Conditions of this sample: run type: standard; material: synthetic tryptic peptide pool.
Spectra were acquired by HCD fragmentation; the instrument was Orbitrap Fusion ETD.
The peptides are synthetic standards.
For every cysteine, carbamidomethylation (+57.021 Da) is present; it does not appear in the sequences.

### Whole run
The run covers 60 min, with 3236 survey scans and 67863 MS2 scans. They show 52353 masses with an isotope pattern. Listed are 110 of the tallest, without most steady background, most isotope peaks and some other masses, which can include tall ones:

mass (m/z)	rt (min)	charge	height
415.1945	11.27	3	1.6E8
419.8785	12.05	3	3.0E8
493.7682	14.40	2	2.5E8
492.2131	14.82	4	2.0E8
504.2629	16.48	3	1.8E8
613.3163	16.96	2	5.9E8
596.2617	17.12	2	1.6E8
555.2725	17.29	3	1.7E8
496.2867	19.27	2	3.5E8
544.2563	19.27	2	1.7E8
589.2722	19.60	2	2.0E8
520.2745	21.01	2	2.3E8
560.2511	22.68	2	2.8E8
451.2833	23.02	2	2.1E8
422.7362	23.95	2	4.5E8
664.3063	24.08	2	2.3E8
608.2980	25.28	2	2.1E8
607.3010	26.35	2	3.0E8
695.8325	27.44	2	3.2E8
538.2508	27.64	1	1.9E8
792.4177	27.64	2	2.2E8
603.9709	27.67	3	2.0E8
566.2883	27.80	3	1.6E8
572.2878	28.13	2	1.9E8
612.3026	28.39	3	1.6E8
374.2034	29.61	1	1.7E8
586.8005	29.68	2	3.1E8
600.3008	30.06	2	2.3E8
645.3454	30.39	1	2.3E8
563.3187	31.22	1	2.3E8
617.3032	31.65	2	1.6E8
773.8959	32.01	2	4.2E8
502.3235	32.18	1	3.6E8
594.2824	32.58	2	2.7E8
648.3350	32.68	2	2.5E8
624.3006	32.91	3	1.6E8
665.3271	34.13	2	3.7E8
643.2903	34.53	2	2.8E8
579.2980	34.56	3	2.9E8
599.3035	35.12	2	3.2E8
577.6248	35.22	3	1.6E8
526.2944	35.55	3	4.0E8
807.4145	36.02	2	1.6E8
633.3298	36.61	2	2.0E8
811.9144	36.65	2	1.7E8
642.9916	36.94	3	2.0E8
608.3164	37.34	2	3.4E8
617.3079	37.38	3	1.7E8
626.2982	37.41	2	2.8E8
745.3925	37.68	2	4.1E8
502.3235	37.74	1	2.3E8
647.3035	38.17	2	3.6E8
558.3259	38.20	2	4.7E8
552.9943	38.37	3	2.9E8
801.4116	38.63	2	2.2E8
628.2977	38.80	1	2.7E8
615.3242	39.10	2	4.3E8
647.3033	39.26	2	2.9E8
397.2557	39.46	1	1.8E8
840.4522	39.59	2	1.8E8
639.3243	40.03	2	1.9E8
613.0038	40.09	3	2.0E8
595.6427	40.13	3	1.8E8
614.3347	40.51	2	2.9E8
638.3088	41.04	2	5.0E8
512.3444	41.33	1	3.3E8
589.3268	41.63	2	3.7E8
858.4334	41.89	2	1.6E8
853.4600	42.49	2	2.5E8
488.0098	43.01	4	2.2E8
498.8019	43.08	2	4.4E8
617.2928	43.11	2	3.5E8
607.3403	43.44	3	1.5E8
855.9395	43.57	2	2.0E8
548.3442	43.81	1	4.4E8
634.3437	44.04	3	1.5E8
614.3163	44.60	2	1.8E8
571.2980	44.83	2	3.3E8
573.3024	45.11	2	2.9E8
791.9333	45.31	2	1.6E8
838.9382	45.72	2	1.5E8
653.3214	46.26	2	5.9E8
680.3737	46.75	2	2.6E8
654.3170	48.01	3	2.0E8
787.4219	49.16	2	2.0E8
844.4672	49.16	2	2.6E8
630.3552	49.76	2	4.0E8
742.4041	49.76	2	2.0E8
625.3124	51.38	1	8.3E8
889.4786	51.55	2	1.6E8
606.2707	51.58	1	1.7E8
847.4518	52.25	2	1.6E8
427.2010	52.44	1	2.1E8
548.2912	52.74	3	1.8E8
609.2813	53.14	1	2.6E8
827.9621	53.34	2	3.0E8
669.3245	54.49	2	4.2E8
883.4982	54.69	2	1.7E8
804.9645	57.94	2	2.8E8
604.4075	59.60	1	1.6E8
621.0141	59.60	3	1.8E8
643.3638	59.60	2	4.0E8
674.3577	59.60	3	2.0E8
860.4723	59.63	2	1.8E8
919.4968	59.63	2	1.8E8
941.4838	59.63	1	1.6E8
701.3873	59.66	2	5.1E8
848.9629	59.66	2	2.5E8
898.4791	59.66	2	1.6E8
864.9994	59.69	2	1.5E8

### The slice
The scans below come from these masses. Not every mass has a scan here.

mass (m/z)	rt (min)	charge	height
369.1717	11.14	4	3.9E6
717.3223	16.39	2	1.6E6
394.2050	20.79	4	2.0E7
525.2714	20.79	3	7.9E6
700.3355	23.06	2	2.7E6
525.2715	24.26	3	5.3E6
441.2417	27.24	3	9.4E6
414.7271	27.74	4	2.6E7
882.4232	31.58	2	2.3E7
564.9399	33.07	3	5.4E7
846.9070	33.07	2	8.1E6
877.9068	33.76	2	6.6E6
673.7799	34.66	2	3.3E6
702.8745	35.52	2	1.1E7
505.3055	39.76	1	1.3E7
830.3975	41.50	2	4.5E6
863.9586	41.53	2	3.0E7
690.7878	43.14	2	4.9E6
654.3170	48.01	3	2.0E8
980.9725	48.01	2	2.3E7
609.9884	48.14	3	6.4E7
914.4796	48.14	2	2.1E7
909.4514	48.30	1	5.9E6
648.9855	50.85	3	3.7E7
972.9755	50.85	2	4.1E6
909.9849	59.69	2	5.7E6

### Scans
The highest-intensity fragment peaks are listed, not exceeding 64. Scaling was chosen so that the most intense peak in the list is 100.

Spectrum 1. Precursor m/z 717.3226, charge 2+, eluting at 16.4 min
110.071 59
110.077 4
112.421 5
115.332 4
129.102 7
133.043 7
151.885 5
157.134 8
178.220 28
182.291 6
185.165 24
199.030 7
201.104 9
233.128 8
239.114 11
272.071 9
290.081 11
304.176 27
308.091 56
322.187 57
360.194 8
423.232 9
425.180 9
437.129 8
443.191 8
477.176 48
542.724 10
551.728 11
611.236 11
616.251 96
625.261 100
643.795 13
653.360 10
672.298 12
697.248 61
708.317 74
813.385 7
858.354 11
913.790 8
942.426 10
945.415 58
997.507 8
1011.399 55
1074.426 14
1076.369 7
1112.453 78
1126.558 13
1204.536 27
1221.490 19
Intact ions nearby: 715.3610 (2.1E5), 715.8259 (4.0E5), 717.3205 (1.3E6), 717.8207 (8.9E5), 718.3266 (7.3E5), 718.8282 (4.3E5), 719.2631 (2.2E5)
Candidate: ALHTADKPYECE (prob. 75%); alternatively ALHTGEKPYECE (prob. 15%)
Assignments (best match): 625.261 is y10²⁺; 616.251 is y10-H2O²⁺; 1112.453 is y9; 708.317 is parent-H2O²⁺; 697.248 is y5; 110.071 is imm(H); 322.187 is b3; 308.091 is y2; 1011.399 is y8; 304.176 is b3-H2O; 1126.558 is b10; 643.795 is b11²⁺; 290.081 is y2-H2O; 239.114 is internal-HT; 425.180 is internal-HTAD; 423.232 is b4; 997.507 is b9; 157.134 is a2; 437.129 is y3; 360.194 is b7-H2O²⁺; 133.043 is imm(C(cam))

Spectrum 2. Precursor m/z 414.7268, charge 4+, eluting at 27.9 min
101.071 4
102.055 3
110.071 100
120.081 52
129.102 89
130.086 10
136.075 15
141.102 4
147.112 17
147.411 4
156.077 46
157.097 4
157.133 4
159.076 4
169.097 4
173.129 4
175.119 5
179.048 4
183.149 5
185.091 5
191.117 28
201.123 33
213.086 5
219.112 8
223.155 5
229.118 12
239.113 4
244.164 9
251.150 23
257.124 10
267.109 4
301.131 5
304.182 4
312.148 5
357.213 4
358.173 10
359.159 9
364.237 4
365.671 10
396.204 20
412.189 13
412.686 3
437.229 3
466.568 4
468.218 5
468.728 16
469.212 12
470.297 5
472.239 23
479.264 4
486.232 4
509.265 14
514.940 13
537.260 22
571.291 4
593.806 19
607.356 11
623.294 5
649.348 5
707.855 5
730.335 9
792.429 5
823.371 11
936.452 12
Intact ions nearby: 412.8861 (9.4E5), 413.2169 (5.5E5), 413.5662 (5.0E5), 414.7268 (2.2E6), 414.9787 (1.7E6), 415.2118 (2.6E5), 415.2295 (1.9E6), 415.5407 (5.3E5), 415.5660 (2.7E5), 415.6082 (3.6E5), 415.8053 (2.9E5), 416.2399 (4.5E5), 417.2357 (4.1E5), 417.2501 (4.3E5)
Candidate: LKDILHLAEHQTTH (prob. 99%)
Assignments: 110.071 is imm(H); 156.077 is y1; 201.123 is internal-DI-CO; 472.239 is y12³⁺; 251.150 is internal-LH; 537.260 is y9²⁺; 396.204 is y10³⁺; 593.806 is y10²⁺; 468.728 is y8²⁺; 412.189 is y7²⁺; 514.940 is y13³⁺; 936.452 is y8; 229.118 is internal-DI; 823.371 is y7; 257.124 is y2; 358.173 is y3; 312.148 is y5²⁺; 468.218 is y4-H2O; 623.294 is y5; 223.155 is internal-LH-CO; 470.297 is b4; 707.855 is y12²⁺; 357.213 is b3; 101.071 is imm(Q); 479.264 is internal-DILH; 486.232 is y4; 364.237 is internal-ILH; 267.109 is internal-EH; 239.113 is y2-H2O; 102.055 is imm(E); 412.686 is y7²⁺ M+1

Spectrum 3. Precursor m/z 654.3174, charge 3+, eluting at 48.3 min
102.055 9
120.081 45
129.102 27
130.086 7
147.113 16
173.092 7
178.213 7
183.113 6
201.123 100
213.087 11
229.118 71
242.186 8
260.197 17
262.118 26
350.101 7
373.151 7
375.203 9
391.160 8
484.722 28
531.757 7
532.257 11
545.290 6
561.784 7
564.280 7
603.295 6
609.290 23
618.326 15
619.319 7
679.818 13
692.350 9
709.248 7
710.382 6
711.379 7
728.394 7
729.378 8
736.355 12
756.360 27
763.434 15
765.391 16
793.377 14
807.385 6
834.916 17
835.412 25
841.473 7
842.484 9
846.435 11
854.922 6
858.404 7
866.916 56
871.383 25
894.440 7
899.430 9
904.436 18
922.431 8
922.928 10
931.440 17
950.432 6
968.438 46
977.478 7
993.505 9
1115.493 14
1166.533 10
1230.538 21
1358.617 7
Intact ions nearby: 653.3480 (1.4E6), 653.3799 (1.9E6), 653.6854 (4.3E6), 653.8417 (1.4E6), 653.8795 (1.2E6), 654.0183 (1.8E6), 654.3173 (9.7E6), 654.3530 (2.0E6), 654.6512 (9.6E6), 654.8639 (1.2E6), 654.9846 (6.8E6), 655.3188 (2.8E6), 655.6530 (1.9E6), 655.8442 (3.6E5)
Candidate: VEFNLKDFPDFSM(ox)DLK (prob. 99%)
Assignments: 201.123 is a2; 229.118 is b2; 866.916 is y14²⁺; 968.438 is y8; 120.081 is imm(F); 484.722 is y8²⁺; 756.360 is y6; 129.102 is y1-H2O; 262.118 is internal-FN; 871.383 is y7; 835.412 is y14-CH4SO²⁺ M+1; 609.290 is y5; 1230.538 is y10; 904.436 is y8-CH4SO; 834.916 is y14-CH4SO²⁺; 931.440 is y15²⁺; 260.197 is y2; 147.113 is y1; 1115.493 is y9; 793.377 is y13²⁺; 679.818 is y11²⁺; 736.355 is y12²⁺; 213.087 is internal-PD; 846.435 is b7; 922.928 is y15-NH3²⁺; 1166.533 is y10-CH4SO; 993.505 is b8; 375.203 is internal-FNL; 692.350 is y6-CH4SO; 102.055 is imm(E); 899.430 is y15-CH4SO²⁺; 391.160 is internal-EFN; 242.186 is y2-H2O; 922.431 is y15-H2O²⁺; 858.404 is y14-NH3²⁺; 1358.617 is y11; 709.248 is internal-PDFSM(ox)D; 373.151 is internal-EFN-H2O; 130.086 is y1-NH3; 350.101 is internal-SM(ox)D; 950.432 is y8-H2O; 545.290 is y5-CH4SO; 807.385 is y7-CH4SO

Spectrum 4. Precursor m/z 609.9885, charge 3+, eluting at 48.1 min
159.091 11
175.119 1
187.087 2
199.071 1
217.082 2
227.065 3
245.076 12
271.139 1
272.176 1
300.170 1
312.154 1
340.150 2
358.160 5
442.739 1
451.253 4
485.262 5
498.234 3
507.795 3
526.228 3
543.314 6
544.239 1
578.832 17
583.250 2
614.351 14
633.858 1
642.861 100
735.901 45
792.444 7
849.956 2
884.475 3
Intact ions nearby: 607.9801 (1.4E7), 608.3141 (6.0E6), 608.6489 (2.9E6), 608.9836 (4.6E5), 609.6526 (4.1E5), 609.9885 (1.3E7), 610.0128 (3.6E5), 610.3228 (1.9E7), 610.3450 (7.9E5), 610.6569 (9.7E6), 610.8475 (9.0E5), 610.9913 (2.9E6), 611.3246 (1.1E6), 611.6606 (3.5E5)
Candidate: EDLWGAAALPWRSLSR (prob. 99%)
Assignments: 642.861 is y12²⁺; 735.901 is y13²⁺; 578.832 is y10²⁺; 614.351 is y11²⁺; 245.076 is b2; 159.091 is imm(W); 792.444 is y14²⁺; 543.314 is y9²⁺; 358.160 is b3; 451.253 is y7²⁺; 526.228 is b4-H2O; 884.475 is y7-NH3; 227.065 is b2-H2O; 507.795 is y8²⁺; 583.250 is b5-H2O; 849.956 is y15²⁺; 217.082 is a2; 340.150 is b3-H2O; 175.119 is y1; 271.139 is internal-GAAA; 300.170 is internal-LW; 544.239 is b4; 442.739 is y7-NH3²⁺; 272.176 is internal-LW-CO; 633.858 is y12-H2O²⁺

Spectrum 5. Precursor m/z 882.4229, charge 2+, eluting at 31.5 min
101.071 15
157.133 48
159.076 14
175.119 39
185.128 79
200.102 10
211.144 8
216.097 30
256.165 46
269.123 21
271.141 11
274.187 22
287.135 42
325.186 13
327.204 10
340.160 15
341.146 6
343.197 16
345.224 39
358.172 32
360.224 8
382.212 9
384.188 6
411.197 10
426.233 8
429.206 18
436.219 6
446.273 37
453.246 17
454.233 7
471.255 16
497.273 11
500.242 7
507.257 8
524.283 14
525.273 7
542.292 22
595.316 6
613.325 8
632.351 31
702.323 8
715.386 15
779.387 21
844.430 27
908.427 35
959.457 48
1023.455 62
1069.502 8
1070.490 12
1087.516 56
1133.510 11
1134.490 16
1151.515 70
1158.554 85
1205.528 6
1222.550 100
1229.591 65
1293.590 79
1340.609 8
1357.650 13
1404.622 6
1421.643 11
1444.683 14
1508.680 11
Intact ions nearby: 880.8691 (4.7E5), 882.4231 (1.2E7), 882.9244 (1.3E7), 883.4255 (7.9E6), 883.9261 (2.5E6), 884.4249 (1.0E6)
Candidate: ALASQAAQDEM(ox)WTAVR (prob. 99%)
Assignments: 1222.550 is y10; 1158.554 is y10-CH4SO; 1293.590 is y11; 185.128 is b2; 1151.515 is y9; 1229.591 is y11-CH4SO; 1023.455 is y8; 1087.516 is y9-CH4SO; 959.457 is y8-CH4SO; 157.133 is a2; 256.165 is b3; 287.135 is internal-ASQ; 345.224 is y3; 175.119 is y1; 446.273 is y4; 908.427 is y7; 358.172 is internal-ASQA; 632.351 is y5; 216.097 is internal-SQ; 844.430 is y7-CH4SO; 274.187 is y2; 542.292 is b6; 779.387 is y6; 269.123 is internal-ASQ-H2O; 453.246 is b5-H2O; 343.197 is b4; 1134.490 is y9-NH3; 471.255 is b5; 715.386 is y6-CH4SO; 101.071 is imm(Q); 159.076 is internal-AS; 524.283 is b6-H2O; 1444.683 is y13-CH4SO; 1357.650 is y12-CH4SO; 325.186 is b4-H2O; 1133.510 is y9-H2O; 1421.643 is y12; 1508.680 is y13; 271.141 is internal-QAA; 200.102 is internal-QA; 613.325 is b7; 702.323 is y12-H2O²⁺; 454.233 is b5-NH3; 1404.622 is y12-NH3; 595.316 is b7-H2O; 1205.528 is y10-NH3

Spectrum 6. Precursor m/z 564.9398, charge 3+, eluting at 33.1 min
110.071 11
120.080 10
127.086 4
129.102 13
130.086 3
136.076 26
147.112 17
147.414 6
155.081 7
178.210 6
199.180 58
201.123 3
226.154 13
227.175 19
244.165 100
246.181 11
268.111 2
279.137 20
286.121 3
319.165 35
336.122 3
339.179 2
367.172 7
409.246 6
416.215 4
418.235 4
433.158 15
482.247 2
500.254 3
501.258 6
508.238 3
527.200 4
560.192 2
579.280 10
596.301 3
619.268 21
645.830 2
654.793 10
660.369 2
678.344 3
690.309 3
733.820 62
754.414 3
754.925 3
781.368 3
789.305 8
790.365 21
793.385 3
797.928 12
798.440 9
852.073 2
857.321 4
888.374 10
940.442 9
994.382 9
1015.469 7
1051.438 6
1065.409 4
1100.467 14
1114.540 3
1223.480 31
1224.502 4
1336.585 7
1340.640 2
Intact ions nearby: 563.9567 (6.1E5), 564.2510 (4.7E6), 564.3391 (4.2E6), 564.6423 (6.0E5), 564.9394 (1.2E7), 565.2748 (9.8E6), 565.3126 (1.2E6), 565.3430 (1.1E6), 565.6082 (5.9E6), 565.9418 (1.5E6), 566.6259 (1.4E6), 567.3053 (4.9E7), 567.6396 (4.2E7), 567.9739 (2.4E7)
Candidate: LLSAAHCFDVYGDPK (prob. 99%)
Assignments: 244.165 is y2; 733.820 is y13²⁺; 199.180 is a2; 136.076 is imm(Y); 619.268 is y10²⁺; 790.365 is y14²⁺; 227.175 is b2; 147.112 is y1; 1100.467 is y9; 226.154 is y2-H2O; 129.102 is y1-H2O; 110.071 is imm(H); 579.280 is y5; 654.793 is y11²⁺; 120.080 is imm(F); 940.442 is y8; 367.172 is internal-SAAH; 1015.469 is b9; 416.215 is y4; 1114.540 is b10; 690.309 is y12²⁺; 793.385 is y7; 781.368 is y14-H2O²⁺; 336.122 is internal-YGD; 678.344 is y6; 130.086 is y1-NH3; 508.238 is b9²⁺; 201.123 is internal-LS; 560.192 is internal-HCFD

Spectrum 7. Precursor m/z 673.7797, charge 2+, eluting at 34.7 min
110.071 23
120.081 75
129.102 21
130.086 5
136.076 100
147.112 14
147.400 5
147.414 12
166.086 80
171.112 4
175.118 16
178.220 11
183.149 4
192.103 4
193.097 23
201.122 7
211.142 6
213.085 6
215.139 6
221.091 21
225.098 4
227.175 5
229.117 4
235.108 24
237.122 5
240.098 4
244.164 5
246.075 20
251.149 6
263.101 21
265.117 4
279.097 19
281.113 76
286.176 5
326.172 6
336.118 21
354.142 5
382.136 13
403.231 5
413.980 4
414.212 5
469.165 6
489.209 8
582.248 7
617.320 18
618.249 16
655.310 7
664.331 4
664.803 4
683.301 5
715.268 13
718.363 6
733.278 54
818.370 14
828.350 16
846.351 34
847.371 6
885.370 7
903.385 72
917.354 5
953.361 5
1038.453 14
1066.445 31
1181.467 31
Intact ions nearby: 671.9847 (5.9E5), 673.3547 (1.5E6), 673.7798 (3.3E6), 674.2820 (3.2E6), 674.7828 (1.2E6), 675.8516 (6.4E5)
Candidate: YTSHEDIGYDF (prob. 99%)
Assignments: 136.076 is imm(Y); 166.086 is y1; 281.113 is y2; 120.081 is imm(F); 903.385 is b8; 733.278 is b6; 846.351 is b7; 1181.467 is b10; 1066.445 is b9; 193.097 is internal-GY-CO; 110.071 is imm(H); 263.101 is y2-H2O; 336.118 is internal-GYD; 221.091 is internal-GY; 279.097 is internal-YD; 618.249 is b5; 828.350 is b7-H2O; 1038.453 is a9; 818.370 is a7; 382.136 is internal-HED; 715.268 is b6-H2O; 489.209 is b4; 201.122 is internal-DI-CO; 885.370 is b8-H2O; 469.165 is internal-SHED; 237.122 is a2; 354.142 is internal-SHE; 171.112 is internal-IG; 229.117 is internal-DI; 225.098 is internal-SH; 265.117 is b2

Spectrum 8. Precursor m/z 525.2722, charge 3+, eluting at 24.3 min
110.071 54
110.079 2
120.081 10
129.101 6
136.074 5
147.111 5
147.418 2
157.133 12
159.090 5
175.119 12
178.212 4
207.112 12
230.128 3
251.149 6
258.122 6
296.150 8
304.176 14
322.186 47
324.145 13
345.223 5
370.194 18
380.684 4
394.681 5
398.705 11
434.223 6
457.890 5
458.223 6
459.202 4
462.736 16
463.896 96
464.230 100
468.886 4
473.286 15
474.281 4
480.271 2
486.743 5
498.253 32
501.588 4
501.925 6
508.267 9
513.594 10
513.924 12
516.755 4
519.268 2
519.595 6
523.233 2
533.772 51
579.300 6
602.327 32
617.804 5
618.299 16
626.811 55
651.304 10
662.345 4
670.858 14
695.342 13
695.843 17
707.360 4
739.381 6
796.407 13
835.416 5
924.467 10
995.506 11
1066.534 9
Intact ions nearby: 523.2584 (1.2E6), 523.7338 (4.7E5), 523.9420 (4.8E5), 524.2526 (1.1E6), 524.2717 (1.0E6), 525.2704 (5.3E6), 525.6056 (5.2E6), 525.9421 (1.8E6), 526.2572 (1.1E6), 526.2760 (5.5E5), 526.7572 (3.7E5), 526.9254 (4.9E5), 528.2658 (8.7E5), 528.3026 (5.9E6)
Candidate: ALHWAAGAGHEQAVR (prob. 99%)
Assignments: 464.230 is y13³⁺ M+1; 463.896 is y13³⁺; 626.811 is y12²⁺; 110.071 is imm(H); 533.772 is y11²⁺; 322.186 is b3; 602.327 is y5; 498.253 is y10²⁺; 370.194 is y6²⁺; 695.843 is y13²⁺ M+1; 462.736 is y9²⁺; 618.299 is y12-NH3²⁺; 473.286 is y4; 304.176 is b3-H2O; 324.145 is internal-HW; 695.342 is y13²⁺; 796.407 is y7; 175.119 is y1; 157.133 is a2; 398.705 is y7²⁺; 995.506 is y10; 924.467 is y9; 508.267 is b4; 1066.534 is y11; 296.150 is internal-HW-CO; 258.122 is internal-WA; 579.300 is b5; 739.381 is y6; 251.149 is internal-LH; 434.223 is y8²⁺; 501.925 is y14³⁺ M+1; 519.595 is parent-NH3³⁺; 617.804 is y12-H2O²⁺; 835.416 is b9; 159.090 is imm(W); 345.223 is y3; 486.743 is b10²⁺; 501.588 is y14³⁺; 474.281 is y4 M+1; 707.360 is b7; 230.128 is internal-WA-CO; 519.268 is parent-H2O³⁺; 480.271 is a4

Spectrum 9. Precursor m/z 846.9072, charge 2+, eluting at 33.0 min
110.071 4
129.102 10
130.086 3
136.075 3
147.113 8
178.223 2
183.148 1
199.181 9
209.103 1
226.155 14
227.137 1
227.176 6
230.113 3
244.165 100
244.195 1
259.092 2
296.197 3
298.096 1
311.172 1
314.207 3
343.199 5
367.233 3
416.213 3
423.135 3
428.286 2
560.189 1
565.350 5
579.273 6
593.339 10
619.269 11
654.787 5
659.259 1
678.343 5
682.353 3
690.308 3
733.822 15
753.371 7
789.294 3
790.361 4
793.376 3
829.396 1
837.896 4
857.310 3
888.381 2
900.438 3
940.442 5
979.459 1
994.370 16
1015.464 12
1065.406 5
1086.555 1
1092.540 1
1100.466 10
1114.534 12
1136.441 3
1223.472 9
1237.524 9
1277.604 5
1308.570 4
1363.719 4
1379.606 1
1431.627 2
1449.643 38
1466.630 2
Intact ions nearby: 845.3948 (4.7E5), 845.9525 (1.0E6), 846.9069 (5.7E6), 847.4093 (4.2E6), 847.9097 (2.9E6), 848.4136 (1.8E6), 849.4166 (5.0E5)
The same neutral mass as scan 6, in a different charge state and at about the same time. Shared peaks include that scan's y7, y8, y9, y10²⁺, y11²⁺, y12²⁺, y13²⁺ and y14²⁺.
Candidate: LLSAAHCFDVYGDPK (prob. 99%)
Assignments: 244.165 is y2; 1449.643 is b13; 733.822 is y13²⁺; 226.155 is y2-H2O; 1114.534 is b10; 1015.464 is b9; 619.269 is y10²⁺; 1100.466 is y9; 593.339 is b6; 129.102 is y1-H2O; 1237.524 is y10; 199.181 is a2; 147.113 is y1; 753.371 is b7; 227.176 is b2; 579.273 is y5; 1277.604 is b11; 565.350 is a6; 940.442 is y8; 654.787 is y11²⁺; 343.199 is internal-LSAA; 678.343 is y6; 110.071 is imm(H); 790.361 is y14²⁺; 837.896 is parent-H2O²⁺; 1308.570 is y11; 230.113 is internal-SAA; 296.197 is b3-H2O; 367.233 is b4-H2O; 416.213 is y4; 314.207 is b3; 423.135 is internal-CFD; 793.376 is y7; 130.086 is y1-NH3; 900.438 is b8; 136.075 is imm(Y); 690.308 is y12²⁺; 1466.630 is y13; 1431.627 is b13-H2O; 227.137 is y2-NH3; 560.189 is internal-HCFD; 1379.606 is y12; 298.096 is internal-HC; 209.103 is internal-AH

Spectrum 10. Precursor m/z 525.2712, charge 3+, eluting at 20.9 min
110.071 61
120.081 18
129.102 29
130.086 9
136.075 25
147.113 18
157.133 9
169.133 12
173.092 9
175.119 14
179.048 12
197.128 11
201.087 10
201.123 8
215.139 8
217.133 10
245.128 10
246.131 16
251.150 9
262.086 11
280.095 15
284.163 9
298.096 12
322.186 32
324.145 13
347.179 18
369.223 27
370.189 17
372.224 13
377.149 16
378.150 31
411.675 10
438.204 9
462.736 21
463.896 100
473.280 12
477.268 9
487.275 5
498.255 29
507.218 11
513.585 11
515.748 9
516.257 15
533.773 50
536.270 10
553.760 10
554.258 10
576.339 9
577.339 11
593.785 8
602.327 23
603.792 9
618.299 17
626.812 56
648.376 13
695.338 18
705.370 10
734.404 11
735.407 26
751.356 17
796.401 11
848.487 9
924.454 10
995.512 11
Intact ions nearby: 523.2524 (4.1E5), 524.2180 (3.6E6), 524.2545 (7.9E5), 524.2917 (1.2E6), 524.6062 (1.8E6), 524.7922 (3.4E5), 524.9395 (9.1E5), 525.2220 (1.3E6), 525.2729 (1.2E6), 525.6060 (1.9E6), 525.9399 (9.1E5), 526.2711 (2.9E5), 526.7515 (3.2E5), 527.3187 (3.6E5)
The same precursor as scan 8, but 3 min earlier. The peaks in common include that scan's y9, y9²⁺, y10, y10²⁺, y11²⁺, y12²⁺, y13²⁺ and y13³⁺.
Candidate: ALHWAAGAGHEQAVR (prob. 99%)
Assignments: 463.896 is y13³⁺; 110.071 is imm(H); 626.812 is y12²⁺; 533.773 is y11²⁺; 322.186 is b3; 498.255 is y10²⁺; 602.327 is y5; 462.736 is y9²⁺; 695.338 is y13²⁺; 618.299 is y12-NH3²⁺; 370.189 is y6²⁺; 175.119 is y1; 473.280 is y4; 995.512 is y10; 796.401 is y7; 924.454 is y9; 157.133 is a2

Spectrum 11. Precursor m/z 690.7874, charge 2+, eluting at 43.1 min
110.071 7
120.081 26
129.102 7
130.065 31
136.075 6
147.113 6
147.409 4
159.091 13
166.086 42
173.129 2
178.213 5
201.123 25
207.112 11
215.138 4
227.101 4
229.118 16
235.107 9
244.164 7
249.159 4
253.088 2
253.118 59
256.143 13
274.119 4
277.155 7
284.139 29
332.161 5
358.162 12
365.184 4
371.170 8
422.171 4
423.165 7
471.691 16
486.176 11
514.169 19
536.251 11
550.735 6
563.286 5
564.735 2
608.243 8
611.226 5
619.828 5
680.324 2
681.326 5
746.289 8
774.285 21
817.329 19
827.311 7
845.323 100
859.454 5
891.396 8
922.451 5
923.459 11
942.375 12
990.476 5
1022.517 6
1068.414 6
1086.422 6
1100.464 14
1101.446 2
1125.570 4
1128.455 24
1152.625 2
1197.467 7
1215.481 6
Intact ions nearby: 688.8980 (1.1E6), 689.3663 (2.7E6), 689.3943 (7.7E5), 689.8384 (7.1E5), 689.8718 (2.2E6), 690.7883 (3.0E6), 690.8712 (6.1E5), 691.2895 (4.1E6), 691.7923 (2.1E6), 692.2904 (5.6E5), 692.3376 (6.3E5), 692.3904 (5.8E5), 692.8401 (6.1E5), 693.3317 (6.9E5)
Candidate: TCDHPYAPWSF (prob. 99%)
Assignments: 845.323 is b7; 253.118 is y2; 166.086 is y1; 284.139 is internal-PW; 120.081 is imm(F); 1128.455 is b9; 774.285 is b6; 514.169 is b4; 817.329 is a7; 471.691 is b8²⁺; 1100.464 is a9; 256.143 is internal-PW-CO; 159.091 is imm(W); 942.375 is b8; 486.176 is a4; 536.251 is y4; 235.107 is y2-H2O; 746.289 is a6; 608.243 is b10²⁺; 371.170 is internal-PWS; 423.165 is b7²⁺; 110.071 is imm(H); 1197.467 is b10-H2O; 827.311 is b7-H2O; 136.075 is imm(Y); 1215.481 is b10; 332.161 is internal-PYA; 611.226 is b5; 274.119 is internal-WS; 564.735 is b9²⁺; 253.088 is internal-DH

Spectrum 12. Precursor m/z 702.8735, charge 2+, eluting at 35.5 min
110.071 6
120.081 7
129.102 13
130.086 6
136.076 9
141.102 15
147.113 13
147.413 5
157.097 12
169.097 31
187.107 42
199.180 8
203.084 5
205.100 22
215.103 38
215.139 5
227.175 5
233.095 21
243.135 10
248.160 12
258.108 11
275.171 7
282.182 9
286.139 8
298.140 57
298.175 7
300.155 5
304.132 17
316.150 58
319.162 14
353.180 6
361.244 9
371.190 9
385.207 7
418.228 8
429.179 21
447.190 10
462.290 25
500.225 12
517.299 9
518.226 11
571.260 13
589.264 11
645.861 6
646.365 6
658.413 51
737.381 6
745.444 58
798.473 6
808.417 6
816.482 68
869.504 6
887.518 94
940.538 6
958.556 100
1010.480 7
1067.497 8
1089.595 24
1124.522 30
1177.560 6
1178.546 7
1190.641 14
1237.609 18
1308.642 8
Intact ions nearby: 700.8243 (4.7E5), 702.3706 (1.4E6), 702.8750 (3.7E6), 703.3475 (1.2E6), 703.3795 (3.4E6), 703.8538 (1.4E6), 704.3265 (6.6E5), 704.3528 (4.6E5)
Candidate: DVTMAAASPVTLTK (prob. 99%)
Assignments: 958.556 is y10; 887.518 is y9; 816.482 is y8; 316.150 is b3; 745.444 is y7; 298.140 is b3-H2O; 658.413 is y6; 187.107 is a2; 215.103 is b2; 462.290 is y4; 1089.595 is y11; 205.100 is internal-TM-CO; 233.095 is internal-TM; 429.179 is b4-H2O; 304.132 is internal-TMA; 1190.641 is y12; 129.102 is y1-H2O; 147.113 is y1; 248.160 is y2; 518.226 is b5; 589.264 is b6; 447.190 is b4; 361.244 is y3; 385.207 is internal-SPVT; 298.175 is internal-PVT; 940.538 is y10-H2O; 798.473 is y8-H2O; 130.086 is y1-NH3; 869.504 is y9-H2O; 215.139 is internal-TL; 203.084 is internal-MA

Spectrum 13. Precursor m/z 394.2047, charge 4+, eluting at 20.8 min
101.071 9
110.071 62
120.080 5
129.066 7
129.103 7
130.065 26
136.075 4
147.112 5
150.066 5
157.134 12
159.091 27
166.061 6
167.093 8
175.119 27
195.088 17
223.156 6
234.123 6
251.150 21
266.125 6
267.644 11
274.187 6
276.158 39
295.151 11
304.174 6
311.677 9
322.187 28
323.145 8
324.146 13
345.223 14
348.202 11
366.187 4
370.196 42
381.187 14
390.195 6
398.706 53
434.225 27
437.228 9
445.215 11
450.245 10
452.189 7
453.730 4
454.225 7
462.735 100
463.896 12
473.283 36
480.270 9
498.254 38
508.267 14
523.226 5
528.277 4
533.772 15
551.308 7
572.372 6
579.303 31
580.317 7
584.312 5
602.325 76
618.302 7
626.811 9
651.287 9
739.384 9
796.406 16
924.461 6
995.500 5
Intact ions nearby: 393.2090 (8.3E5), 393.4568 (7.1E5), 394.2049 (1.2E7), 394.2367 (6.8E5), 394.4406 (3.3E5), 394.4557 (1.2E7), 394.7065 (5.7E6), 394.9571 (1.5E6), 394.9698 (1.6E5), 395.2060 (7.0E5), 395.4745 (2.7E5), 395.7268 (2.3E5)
The same neutral mass as scan 10, at another charge and at about the same time. Shared peaks include that scan's y7, y9, y9²⁺, y10, y10²⁺, y11²⁺, y12²⁺ and y13³⁺.
Candidate: ALHWAAGAGHEQAVR (prob. 99%)
Assignments: 462.735 is y9²⁺; 602.325 is y5; 110.071 is imm(H); 398.706 is y7²⁺; 370.196 is y6²⁺; 498.254 is y10²⁺; 473.283 is y4; 579.303 is b5; 322.187 is b3; 159.091 is imm(W); 175.119 is y1; 434.225 is y8²⁺; 251.150 is internal-LH; 195.088 is internal-GH; 796.406 is y7; 533.772 is y11²⁺; 508.267 is b4; 345.223 is y3; 324.146 is internal-HW; 157.134 is a2; 463.896 is y13³⁺; 437.228 is internal-LHW; 101.071 is imm(Q); 626.811 is y12²⁺; 480.270 is a4; 739.384 is y6; 323.145 is internal-GAGH; 167.093 is internal-GH-CO; 452.189 is internal-GHEQ; 129.066 is internal-AG; 551.308 is a5; 454.225 is y9-NH3²⁺; 618.302 is y12-NH3²⁺; 304.174 is b3-H2O; 223.156 is internal-LH-CO; 390.195 is y7-NH3²⁺; 266.125 is internal-AGH; 924.461 is y9; 274.187 is y2; 584.312 is y5-H2O; 995.500 is y10; 453.730 is y9-H2O²⁺

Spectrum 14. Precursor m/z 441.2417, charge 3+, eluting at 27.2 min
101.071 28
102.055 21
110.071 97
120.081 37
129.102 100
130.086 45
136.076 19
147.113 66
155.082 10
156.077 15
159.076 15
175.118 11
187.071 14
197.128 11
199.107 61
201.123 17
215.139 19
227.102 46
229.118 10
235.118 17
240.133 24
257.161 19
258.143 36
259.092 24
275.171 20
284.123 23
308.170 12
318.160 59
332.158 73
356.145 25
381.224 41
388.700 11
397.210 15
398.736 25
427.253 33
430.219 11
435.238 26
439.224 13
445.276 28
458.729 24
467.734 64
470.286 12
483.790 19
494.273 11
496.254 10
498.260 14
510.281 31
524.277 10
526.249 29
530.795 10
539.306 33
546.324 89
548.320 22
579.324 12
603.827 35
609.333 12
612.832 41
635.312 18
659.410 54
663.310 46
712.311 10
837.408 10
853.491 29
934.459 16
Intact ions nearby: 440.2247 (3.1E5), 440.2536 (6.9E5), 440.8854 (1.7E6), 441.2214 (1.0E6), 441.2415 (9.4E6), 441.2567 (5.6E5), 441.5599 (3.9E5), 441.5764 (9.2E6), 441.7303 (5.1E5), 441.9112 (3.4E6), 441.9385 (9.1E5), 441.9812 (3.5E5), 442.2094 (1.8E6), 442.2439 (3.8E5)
Candidate: PEEIGHLTGLQK (prob. 99%)
Assignments: 129.102 is y1-H2O; 110.071 is imm(H); 546.324 is y5; 332.158 is b6²⁺; 147.113 is y1; 467.734 is b9²⁺; 199.107 is a2; 659.410 is y6; 663.310 is b6; 227.102 is b2; 130.086 is y1-NH3; 612.832 is y11²⁺; 258.143 is y2-NH3; 603.827 is y11-H2O²⁺; 539.306 is y10-H2O²⁺; 526.249 is b5; 853.491 is y8; 445.276 is y4; 101.071 is imm(Q); 435.238 is parent-H2O³⁺; 356.145 is b3; 398.736 is y7²⁺; 458.729 is b9-H2O²⁺; 259.092 is internal-EE; 102.055 is imm(E); 275.171 is y2; 483.790 is y9²⁺; 257.161 is y2-H2O; 215.139 is internal-LT; 635.312 is a6; 934.459 is b9; 159.076 is internal-TG; 498.260 is a5; 439.224 is b8²⁺; 308.170 is internal-IGH; 388.700 is b7²⁺; 197.128 is internal-LT-H2O; 430.219 is b8-H2O²⁺; 524.277 is b10²⁺

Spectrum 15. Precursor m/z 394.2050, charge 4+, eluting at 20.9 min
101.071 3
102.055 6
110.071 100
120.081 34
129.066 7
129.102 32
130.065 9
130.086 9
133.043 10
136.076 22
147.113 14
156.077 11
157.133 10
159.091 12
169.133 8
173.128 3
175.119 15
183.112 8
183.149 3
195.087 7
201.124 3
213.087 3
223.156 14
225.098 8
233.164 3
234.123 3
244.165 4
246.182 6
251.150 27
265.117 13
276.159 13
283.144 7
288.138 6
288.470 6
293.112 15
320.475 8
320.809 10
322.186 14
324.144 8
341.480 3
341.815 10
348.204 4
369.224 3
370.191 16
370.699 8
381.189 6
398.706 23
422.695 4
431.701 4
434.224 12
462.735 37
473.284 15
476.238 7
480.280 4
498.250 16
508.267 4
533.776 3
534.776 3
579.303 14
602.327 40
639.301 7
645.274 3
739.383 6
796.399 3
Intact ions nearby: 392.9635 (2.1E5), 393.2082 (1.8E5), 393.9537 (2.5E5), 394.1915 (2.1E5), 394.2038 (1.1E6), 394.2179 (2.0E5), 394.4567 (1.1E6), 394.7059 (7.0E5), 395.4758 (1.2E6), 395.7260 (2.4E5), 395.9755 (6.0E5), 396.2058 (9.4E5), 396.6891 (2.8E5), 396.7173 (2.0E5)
The same neutral mass as scan 10, in a different charge state and at about the same time. Shared peaks include that scan's y1, y4, y5, y6²⁺, y7, y9²⁺, y10²⁺ and y11²⁺.
Candidate: ALHWAAGAGHEQAVR (prob. 99%)
Assignments: 110.071 is imm(H); 602.327 is y5; 462.735 is y9²⁺; 251.150 is internal-LH; 398.706 is y7²⁺; 498.250 is y10²⁺; 370.191 is y6²⁺; 473.284 is y4; 175.119 is y1; 223.156 is internal-LH-CO; 322.186 is b3; 579.303 is b5; 159.091 is imm(W); 434.224 is y8²⁺; 157.133 is a2; 324.144 is internal-HW; 370.699 is y6²⁺ M+1; 129.066 is internal-AG; 195.087 is internal-GH; 102.055 is imm(E); 739.383 is y6; 508.267 is b4; 101.071 is imm(Q); 796.399 is y7; 533.776 is y11²⁺

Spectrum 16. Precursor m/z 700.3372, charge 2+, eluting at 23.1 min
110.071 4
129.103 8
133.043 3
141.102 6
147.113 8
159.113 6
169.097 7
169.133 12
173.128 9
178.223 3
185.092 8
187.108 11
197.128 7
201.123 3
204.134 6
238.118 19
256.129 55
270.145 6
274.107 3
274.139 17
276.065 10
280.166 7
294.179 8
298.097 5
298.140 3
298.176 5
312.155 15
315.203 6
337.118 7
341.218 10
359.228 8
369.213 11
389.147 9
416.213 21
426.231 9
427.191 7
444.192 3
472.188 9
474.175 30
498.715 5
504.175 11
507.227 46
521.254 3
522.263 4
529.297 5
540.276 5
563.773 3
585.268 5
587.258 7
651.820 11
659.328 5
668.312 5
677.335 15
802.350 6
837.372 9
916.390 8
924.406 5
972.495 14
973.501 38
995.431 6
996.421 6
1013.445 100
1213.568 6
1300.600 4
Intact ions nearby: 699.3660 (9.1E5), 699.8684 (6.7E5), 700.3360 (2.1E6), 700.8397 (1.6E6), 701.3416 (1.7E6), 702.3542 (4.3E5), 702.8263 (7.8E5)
Candidate: VSSLPNSQIHCSA (prob. 99%)
Assignments: 1013.445 is y9; 256.129 is b3-H2O; 507.227 is y9²⁺; 474.175 is y4; 274.139 is b3; 677.335 is internal-PNSQIH; 369.213 is b4-H2O; 187.108 is b2; 173.128 is internal-SL-CO; 916.390 is y8; 427.191 is internal-PNSQ; 587.258 is y5; 337.118 is y3; 280.166 is internal-SLP-H2O; 169.097 is b2-H2O; 159.113 is a2; 802.350 is y7; 1213.568 is y11; 995.431 is y9-H2O; 996.421 is y9-NH3; 498.715 is y9-NH3²⁺; 298.097 is internal-HC; 298.176 is internal-SLP; 540.276 is internal-PNSQI; 110.071 is imm(H); 1300.600 is y12; 563.773 is y10²⁺; 201.123 is internal-SL; 133.043 is imm(C(cam))

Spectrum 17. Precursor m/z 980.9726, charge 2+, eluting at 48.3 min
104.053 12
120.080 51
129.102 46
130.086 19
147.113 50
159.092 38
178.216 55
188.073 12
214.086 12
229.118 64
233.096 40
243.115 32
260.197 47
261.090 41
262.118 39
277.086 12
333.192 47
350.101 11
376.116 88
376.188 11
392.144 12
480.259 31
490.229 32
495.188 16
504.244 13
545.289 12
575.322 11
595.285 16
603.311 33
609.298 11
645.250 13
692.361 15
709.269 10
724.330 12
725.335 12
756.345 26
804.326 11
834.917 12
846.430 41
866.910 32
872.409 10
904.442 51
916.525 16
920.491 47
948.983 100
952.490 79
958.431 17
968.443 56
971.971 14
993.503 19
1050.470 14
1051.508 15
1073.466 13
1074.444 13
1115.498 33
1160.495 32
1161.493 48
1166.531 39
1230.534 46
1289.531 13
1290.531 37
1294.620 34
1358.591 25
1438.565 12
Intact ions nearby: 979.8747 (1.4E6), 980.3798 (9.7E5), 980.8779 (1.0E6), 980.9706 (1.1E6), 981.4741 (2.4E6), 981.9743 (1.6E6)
The same neutral mass as scan 3, in a different charge state and at about the same time. Recurring here: scan 3's y2, y5, y6, y8, y9, y10, y11 and y14²⁺.
Candidate: VEFNLKDFPDFSM(ox)DLK (prob. 99%)
Assignments: 948.983 is parent-CH4SO²⁺; 229.118 is b2; 968.443 is y8; 120.080 is imm(F); 904.442 is y8-CH4SO; 147.113 is y1; 260.197 is y2; 129.102 is y1-H2O; 1230.534 is y10; 846.430 is b7; 1166.531 is y10-CH4SO; 1294.620 is y11-CH4SO; 603.311 is b5; 1115.498 is y9; 490.229 is b4; 866.910 is y14²⁺; 756.345 is y6; 1358.591 is y11; 130.086 is y1-NH3; 993.503 is b8; 692.361 is y6-CH4SO; 1051.508 is y9-CH4SO; 971.971 is parent-H2O²⁺; 504.244 is y4-H2O; 834.917 is y14-CH4SO²⁺; 104.053 is imm(M); 545.289 is y5-CH4SO; 376.188 is b3; 609.298 is y5; 575.322 is a5; 350.101 is internal-SM(ox)D

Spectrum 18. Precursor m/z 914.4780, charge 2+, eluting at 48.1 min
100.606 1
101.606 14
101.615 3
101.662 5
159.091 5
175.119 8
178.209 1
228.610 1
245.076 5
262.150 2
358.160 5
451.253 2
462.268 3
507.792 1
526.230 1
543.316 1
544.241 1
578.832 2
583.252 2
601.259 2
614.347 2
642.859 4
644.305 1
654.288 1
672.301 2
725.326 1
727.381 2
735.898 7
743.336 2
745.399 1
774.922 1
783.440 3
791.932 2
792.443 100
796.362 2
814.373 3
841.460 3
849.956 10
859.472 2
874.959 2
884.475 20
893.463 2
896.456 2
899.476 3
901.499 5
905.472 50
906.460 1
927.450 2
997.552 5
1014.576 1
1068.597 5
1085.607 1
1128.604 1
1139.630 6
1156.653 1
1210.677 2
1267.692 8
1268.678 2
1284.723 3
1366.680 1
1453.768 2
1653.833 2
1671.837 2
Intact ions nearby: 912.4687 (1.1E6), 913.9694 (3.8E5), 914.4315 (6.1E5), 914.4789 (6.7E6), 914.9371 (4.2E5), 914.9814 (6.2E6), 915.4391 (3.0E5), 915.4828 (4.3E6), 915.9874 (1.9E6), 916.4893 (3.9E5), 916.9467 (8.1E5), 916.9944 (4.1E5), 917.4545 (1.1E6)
The same neutral mass as scan 4, in a different charge state and at about the same time. Shared peaks include scan 4's y8²⁺, y9²⁺, y10²⁺, y11²⁺, y12²⁺, y13²⁺, y14²⁺ and y15²⁺.
Candidate: EDLWGAAALPWRSLSR (prob. 99%)
Assignments: 792.443 is y14²⁺; 905.472 is parent-H2O²⁺; 884.475 is y7-NH3; 849.956 is y15²⁺; 1267.692 is y12-NH3; 175.119 is y1; 735.898 is y13²⁺; 1139.630 is y10-NH3; 358.160 is b3; 159.091 is imm(W); 245.076 is b2; 997.552 is y8-NH3; 1068.597 is y9-NH3; 901.499 is y7; 642.859 is y12²⁺; 814.373 is b8; 462.268 is y4; 1284.723 is y12; 783.440 is y14-H2O²⁺; 743.336 is b7; 1653.833 is b15; 672.301 is b6; 1210.677 is y11-NH3; 578.832 is y10²⁺; 601.259 is b5; 727.381 is internal-PWRSLS; 583.252 is b5-H2O; 614.347 is y11²⁺; 262.150 is y2; 1268.678 is y12-NH3 M+1; 796.362 is b8-H2O; 927.450 is b9; 1156.653 is y10; 1366.680 is b12; 544.241 is b4; 654.288 is b6-H2O; 725.326 is b7-H2O; 1085.607 is y9; 644.305 is a6; 1014.576 is y8; 526.230 is b4-H2O; 543.316 is y9²⁺; 507.792 is y8²⁺

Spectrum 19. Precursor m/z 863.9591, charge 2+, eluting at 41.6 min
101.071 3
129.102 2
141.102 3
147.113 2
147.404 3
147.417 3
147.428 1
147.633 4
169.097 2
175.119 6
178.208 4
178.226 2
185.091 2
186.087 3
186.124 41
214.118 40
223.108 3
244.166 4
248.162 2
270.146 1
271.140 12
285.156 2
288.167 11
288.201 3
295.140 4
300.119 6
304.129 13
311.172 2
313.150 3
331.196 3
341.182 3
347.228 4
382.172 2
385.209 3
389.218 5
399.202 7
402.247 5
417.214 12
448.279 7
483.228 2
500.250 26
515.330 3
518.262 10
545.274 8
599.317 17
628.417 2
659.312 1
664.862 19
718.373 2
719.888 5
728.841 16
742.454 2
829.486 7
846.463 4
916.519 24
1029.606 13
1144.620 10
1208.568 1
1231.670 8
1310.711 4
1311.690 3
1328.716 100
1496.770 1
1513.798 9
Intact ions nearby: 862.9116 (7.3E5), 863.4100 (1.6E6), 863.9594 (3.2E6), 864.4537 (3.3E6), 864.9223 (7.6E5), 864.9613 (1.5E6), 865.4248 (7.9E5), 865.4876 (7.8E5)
Candidate: NVGQPSDISSNLLNIR (prob. 99%)
Assignments: 1328.716 is y12; 186.124 is a2; 214.118 is b2; 916.519 is y8; 664.862 is y12²⁺; 1029.606 is y9; 271.140 is b3; 1144.620 is y10; 1513.798 is y14; 1231.670 is y11; 829.486 is y7; 399.202 is b4; 300.119 is internal-PSD; 175.119 is y1; 719.888 is y13-H2O²⁺; 402.247 is y3; 295.140 is internal-QPS-H2O; 1310.711 is y12-H2O; 1311.690 is y12-NH3; 515.330 is y4; 313.150 is internal-QPS; 186.087 is internal-GQ; 101.071 is imm(Q); 288.201 is y2; 382.172 is b4-NH3; 185.091 is internal-PS; 742.454 is y6; 285.156 is internal-VGQ; 628.417 is y5; 1496.770 is y14-NH3

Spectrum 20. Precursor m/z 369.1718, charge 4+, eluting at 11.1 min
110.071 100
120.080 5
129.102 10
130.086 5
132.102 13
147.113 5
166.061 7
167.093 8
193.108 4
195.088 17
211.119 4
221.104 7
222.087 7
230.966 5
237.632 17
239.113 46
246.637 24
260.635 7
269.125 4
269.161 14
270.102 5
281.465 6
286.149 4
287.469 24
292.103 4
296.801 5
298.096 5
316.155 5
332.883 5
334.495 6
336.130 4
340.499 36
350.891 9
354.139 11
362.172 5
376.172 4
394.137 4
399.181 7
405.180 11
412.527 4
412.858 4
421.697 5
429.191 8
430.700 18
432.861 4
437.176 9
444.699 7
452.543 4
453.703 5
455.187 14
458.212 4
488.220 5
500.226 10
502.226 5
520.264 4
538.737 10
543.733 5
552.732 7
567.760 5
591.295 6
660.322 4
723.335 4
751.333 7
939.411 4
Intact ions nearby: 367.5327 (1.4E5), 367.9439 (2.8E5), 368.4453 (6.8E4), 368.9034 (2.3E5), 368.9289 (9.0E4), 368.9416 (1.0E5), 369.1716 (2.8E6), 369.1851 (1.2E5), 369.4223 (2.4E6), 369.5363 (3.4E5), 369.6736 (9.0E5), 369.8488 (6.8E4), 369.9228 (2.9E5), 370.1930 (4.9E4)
Candidate: THTDERPHACHL (prob. 99%)
Assignments: 110.071 is imm(H); 239.113 is b2; 340.499 is y8³⁺; 455.187 is b4; 269.161 is y2; 132.102 is y1; 354.139 is internal-HTD; 500.226 is y4; 437.176 is b4-H2O; 429.191 is y3; 221.104 is b2-H2O; 270.102 is internal-CH-CO; 502.226 is internal-TDER; 567.760 is y9²⁺; 298.096 is internal-CH; 412.858 is y10³⁺ M+1; 336.130 is internal-HTD-H2O; 211.119 is a2; 458.212 is y11³⁺; 286.149 is internal-ER; 520.264 is internal-ERPH; 412.527 is y10³⁺

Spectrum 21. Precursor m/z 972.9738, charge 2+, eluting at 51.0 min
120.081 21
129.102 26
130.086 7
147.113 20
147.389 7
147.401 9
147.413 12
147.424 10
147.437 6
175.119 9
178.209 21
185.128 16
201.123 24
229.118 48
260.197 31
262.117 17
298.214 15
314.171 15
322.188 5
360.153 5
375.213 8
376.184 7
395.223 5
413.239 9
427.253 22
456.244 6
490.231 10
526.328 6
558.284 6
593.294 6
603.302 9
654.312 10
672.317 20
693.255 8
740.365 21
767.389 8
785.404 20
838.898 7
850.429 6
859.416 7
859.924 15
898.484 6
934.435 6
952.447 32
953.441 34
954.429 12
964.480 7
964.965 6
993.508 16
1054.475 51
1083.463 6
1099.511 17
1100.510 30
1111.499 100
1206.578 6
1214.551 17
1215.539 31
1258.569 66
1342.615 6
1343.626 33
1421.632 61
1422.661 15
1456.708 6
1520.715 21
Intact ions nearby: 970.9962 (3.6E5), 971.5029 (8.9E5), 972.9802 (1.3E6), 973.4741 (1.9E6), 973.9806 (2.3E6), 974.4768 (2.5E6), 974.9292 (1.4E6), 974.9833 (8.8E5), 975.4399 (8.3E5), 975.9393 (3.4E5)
Compared with scan 3, the neutral mass is about 16.00 Da lighter. The peaks in common include scan 3's b2, b8, y1 and y2. Shifted by that mass: that scan's y5 to 593.294, y6 to 740.365, y8 to 952.447, y9 to 1099.511, y10 to 1214.551.
Candidate: VEFNLKDFPDFSMDLK (prob. 99%)
Assignments: 229.118 is b2; 953.441 is y8 M+1; 952.447 is y8; 260.197 is y2; 129.102 is y1-H2O; 201.123 is a2; 120.081 is imm(F); 740.365 is y6; 147.113 is y1; 1099.511 is y9; 1214.551 is y10; 993.508 is b8; 1422.661 is b12-NH3; 954.429 is y8 M+2; 490.231 is b4; 603.302 is b5; 693.255 is internal-PDFSMD; 376.184 is b3; 130.086 is y1-NH3; 964.480 is parent-NH3²⁺; 934.435 is y8-H2O; 593.294 is y5; 1342.615 is y11; 964.965 is parent-NH3²⁺ M+1; 360.153 is internal-DFP

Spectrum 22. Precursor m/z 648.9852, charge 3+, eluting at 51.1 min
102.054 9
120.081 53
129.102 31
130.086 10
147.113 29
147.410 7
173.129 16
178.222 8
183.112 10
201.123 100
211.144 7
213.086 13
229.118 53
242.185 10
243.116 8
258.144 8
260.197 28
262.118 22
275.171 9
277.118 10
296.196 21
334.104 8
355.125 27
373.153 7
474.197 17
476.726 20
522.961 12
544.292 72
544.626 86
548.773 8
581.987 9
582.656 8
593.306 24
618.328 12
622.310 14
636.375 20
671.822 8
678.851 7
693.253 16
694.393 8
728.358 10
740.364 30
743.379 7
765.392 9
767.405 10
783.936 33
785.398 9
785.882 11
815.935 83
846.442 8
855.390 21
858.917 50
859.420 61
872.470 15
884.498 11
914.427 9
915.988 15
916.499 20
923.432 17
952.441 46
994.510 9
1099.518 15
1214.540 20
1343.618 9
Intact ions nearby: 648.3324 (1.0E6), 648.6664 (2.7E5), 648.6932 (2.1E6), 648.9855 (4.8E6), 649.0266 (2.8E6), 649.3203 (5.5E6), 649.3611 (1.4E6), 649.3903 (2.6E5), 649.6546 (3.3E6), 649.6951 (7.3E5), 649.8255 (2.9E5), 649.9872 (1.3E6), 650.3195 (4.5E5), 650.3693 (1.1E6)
Same neutral mass as scan 21, in a different charge state and at about the same time. The peaks in common include scan 21's b2, y1, y2, y6, y8, y9 and y10.
Candidate: VEFNLKDFPDFSMDLK (prob. 99%)
Assignments: 201.123 is a2; 859.420 is y14²⁺ M+1; 229.118 is b2; 120.081 is imm(F); 858.917 is y14²⁺; 952.441 is y8; 129.102 is y1-H2O; 740.364 is y6; 147.113 is y1; 260.197 is y2; 262.118 is internal-FN; 855.390 is y7; 476.726 is y8²⁺; 1214.540 is y10; 923.432 is y15²⁺; 693.253 is internal-PDFSMD; 1099.518 is y9; 213.086 is internal-PD; 728.358 is y12²⁺; 277.118 is internal-EF; 130.086 is y1-NH3; 242.185 is y2-H2O; 102.054 is imm(E); 914.427 is y15-H2O²⁺; 846.442 is b7; 671.822 is y11²⁺; 334.104 is internal-SMD

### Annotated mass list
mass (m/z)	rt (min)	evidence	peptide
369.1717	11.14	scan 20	THTDERPHACHL
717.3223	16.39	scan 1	ALHTADKPYECE (uncertain)
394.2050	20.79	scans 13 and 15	ALHWAAGAGHEQAVR
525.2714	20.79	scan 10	ALHWAAGAGHEQAVR
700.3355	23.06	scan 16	VSSLPNSQIHCSA
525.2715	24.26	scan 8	ALHWAAGAGHEQAVR
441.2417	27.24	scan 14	PEEIGHLTGLQK
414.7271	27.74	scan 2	LKDILHLAEHQTTH
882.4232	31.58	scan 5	ALASQAAQDEM(ox)WTAVR
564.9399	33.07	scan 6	LLSAAHCFDVYGDPK
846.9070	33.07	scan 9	LLSAAHCFDVYGDPK
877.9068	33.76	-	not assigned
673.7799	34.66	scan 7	YTSHEDIGYDF
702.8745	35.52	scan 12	DVTMAAASPVTLTK
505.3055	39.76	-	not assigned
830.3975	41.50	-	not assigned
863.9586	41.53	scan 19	NVGQPSDISSNLLNIR
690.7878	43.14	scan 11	TCDHPYAPWSF
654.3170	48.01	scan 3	VEFNLKDFPDFSM(ox)DLK
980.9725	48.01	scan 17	VEFNLKDFPDFSM(ox)DLK
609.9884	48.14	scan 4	EDLWGAAALPWRSLSR
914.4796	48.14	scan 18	EDLWGAAALPWRSLSR
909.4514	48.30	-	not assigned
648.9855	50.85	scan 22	VEFNLKDFPDFSMDLK
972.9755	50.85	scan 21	VEFNLKDFPDFSMDLK
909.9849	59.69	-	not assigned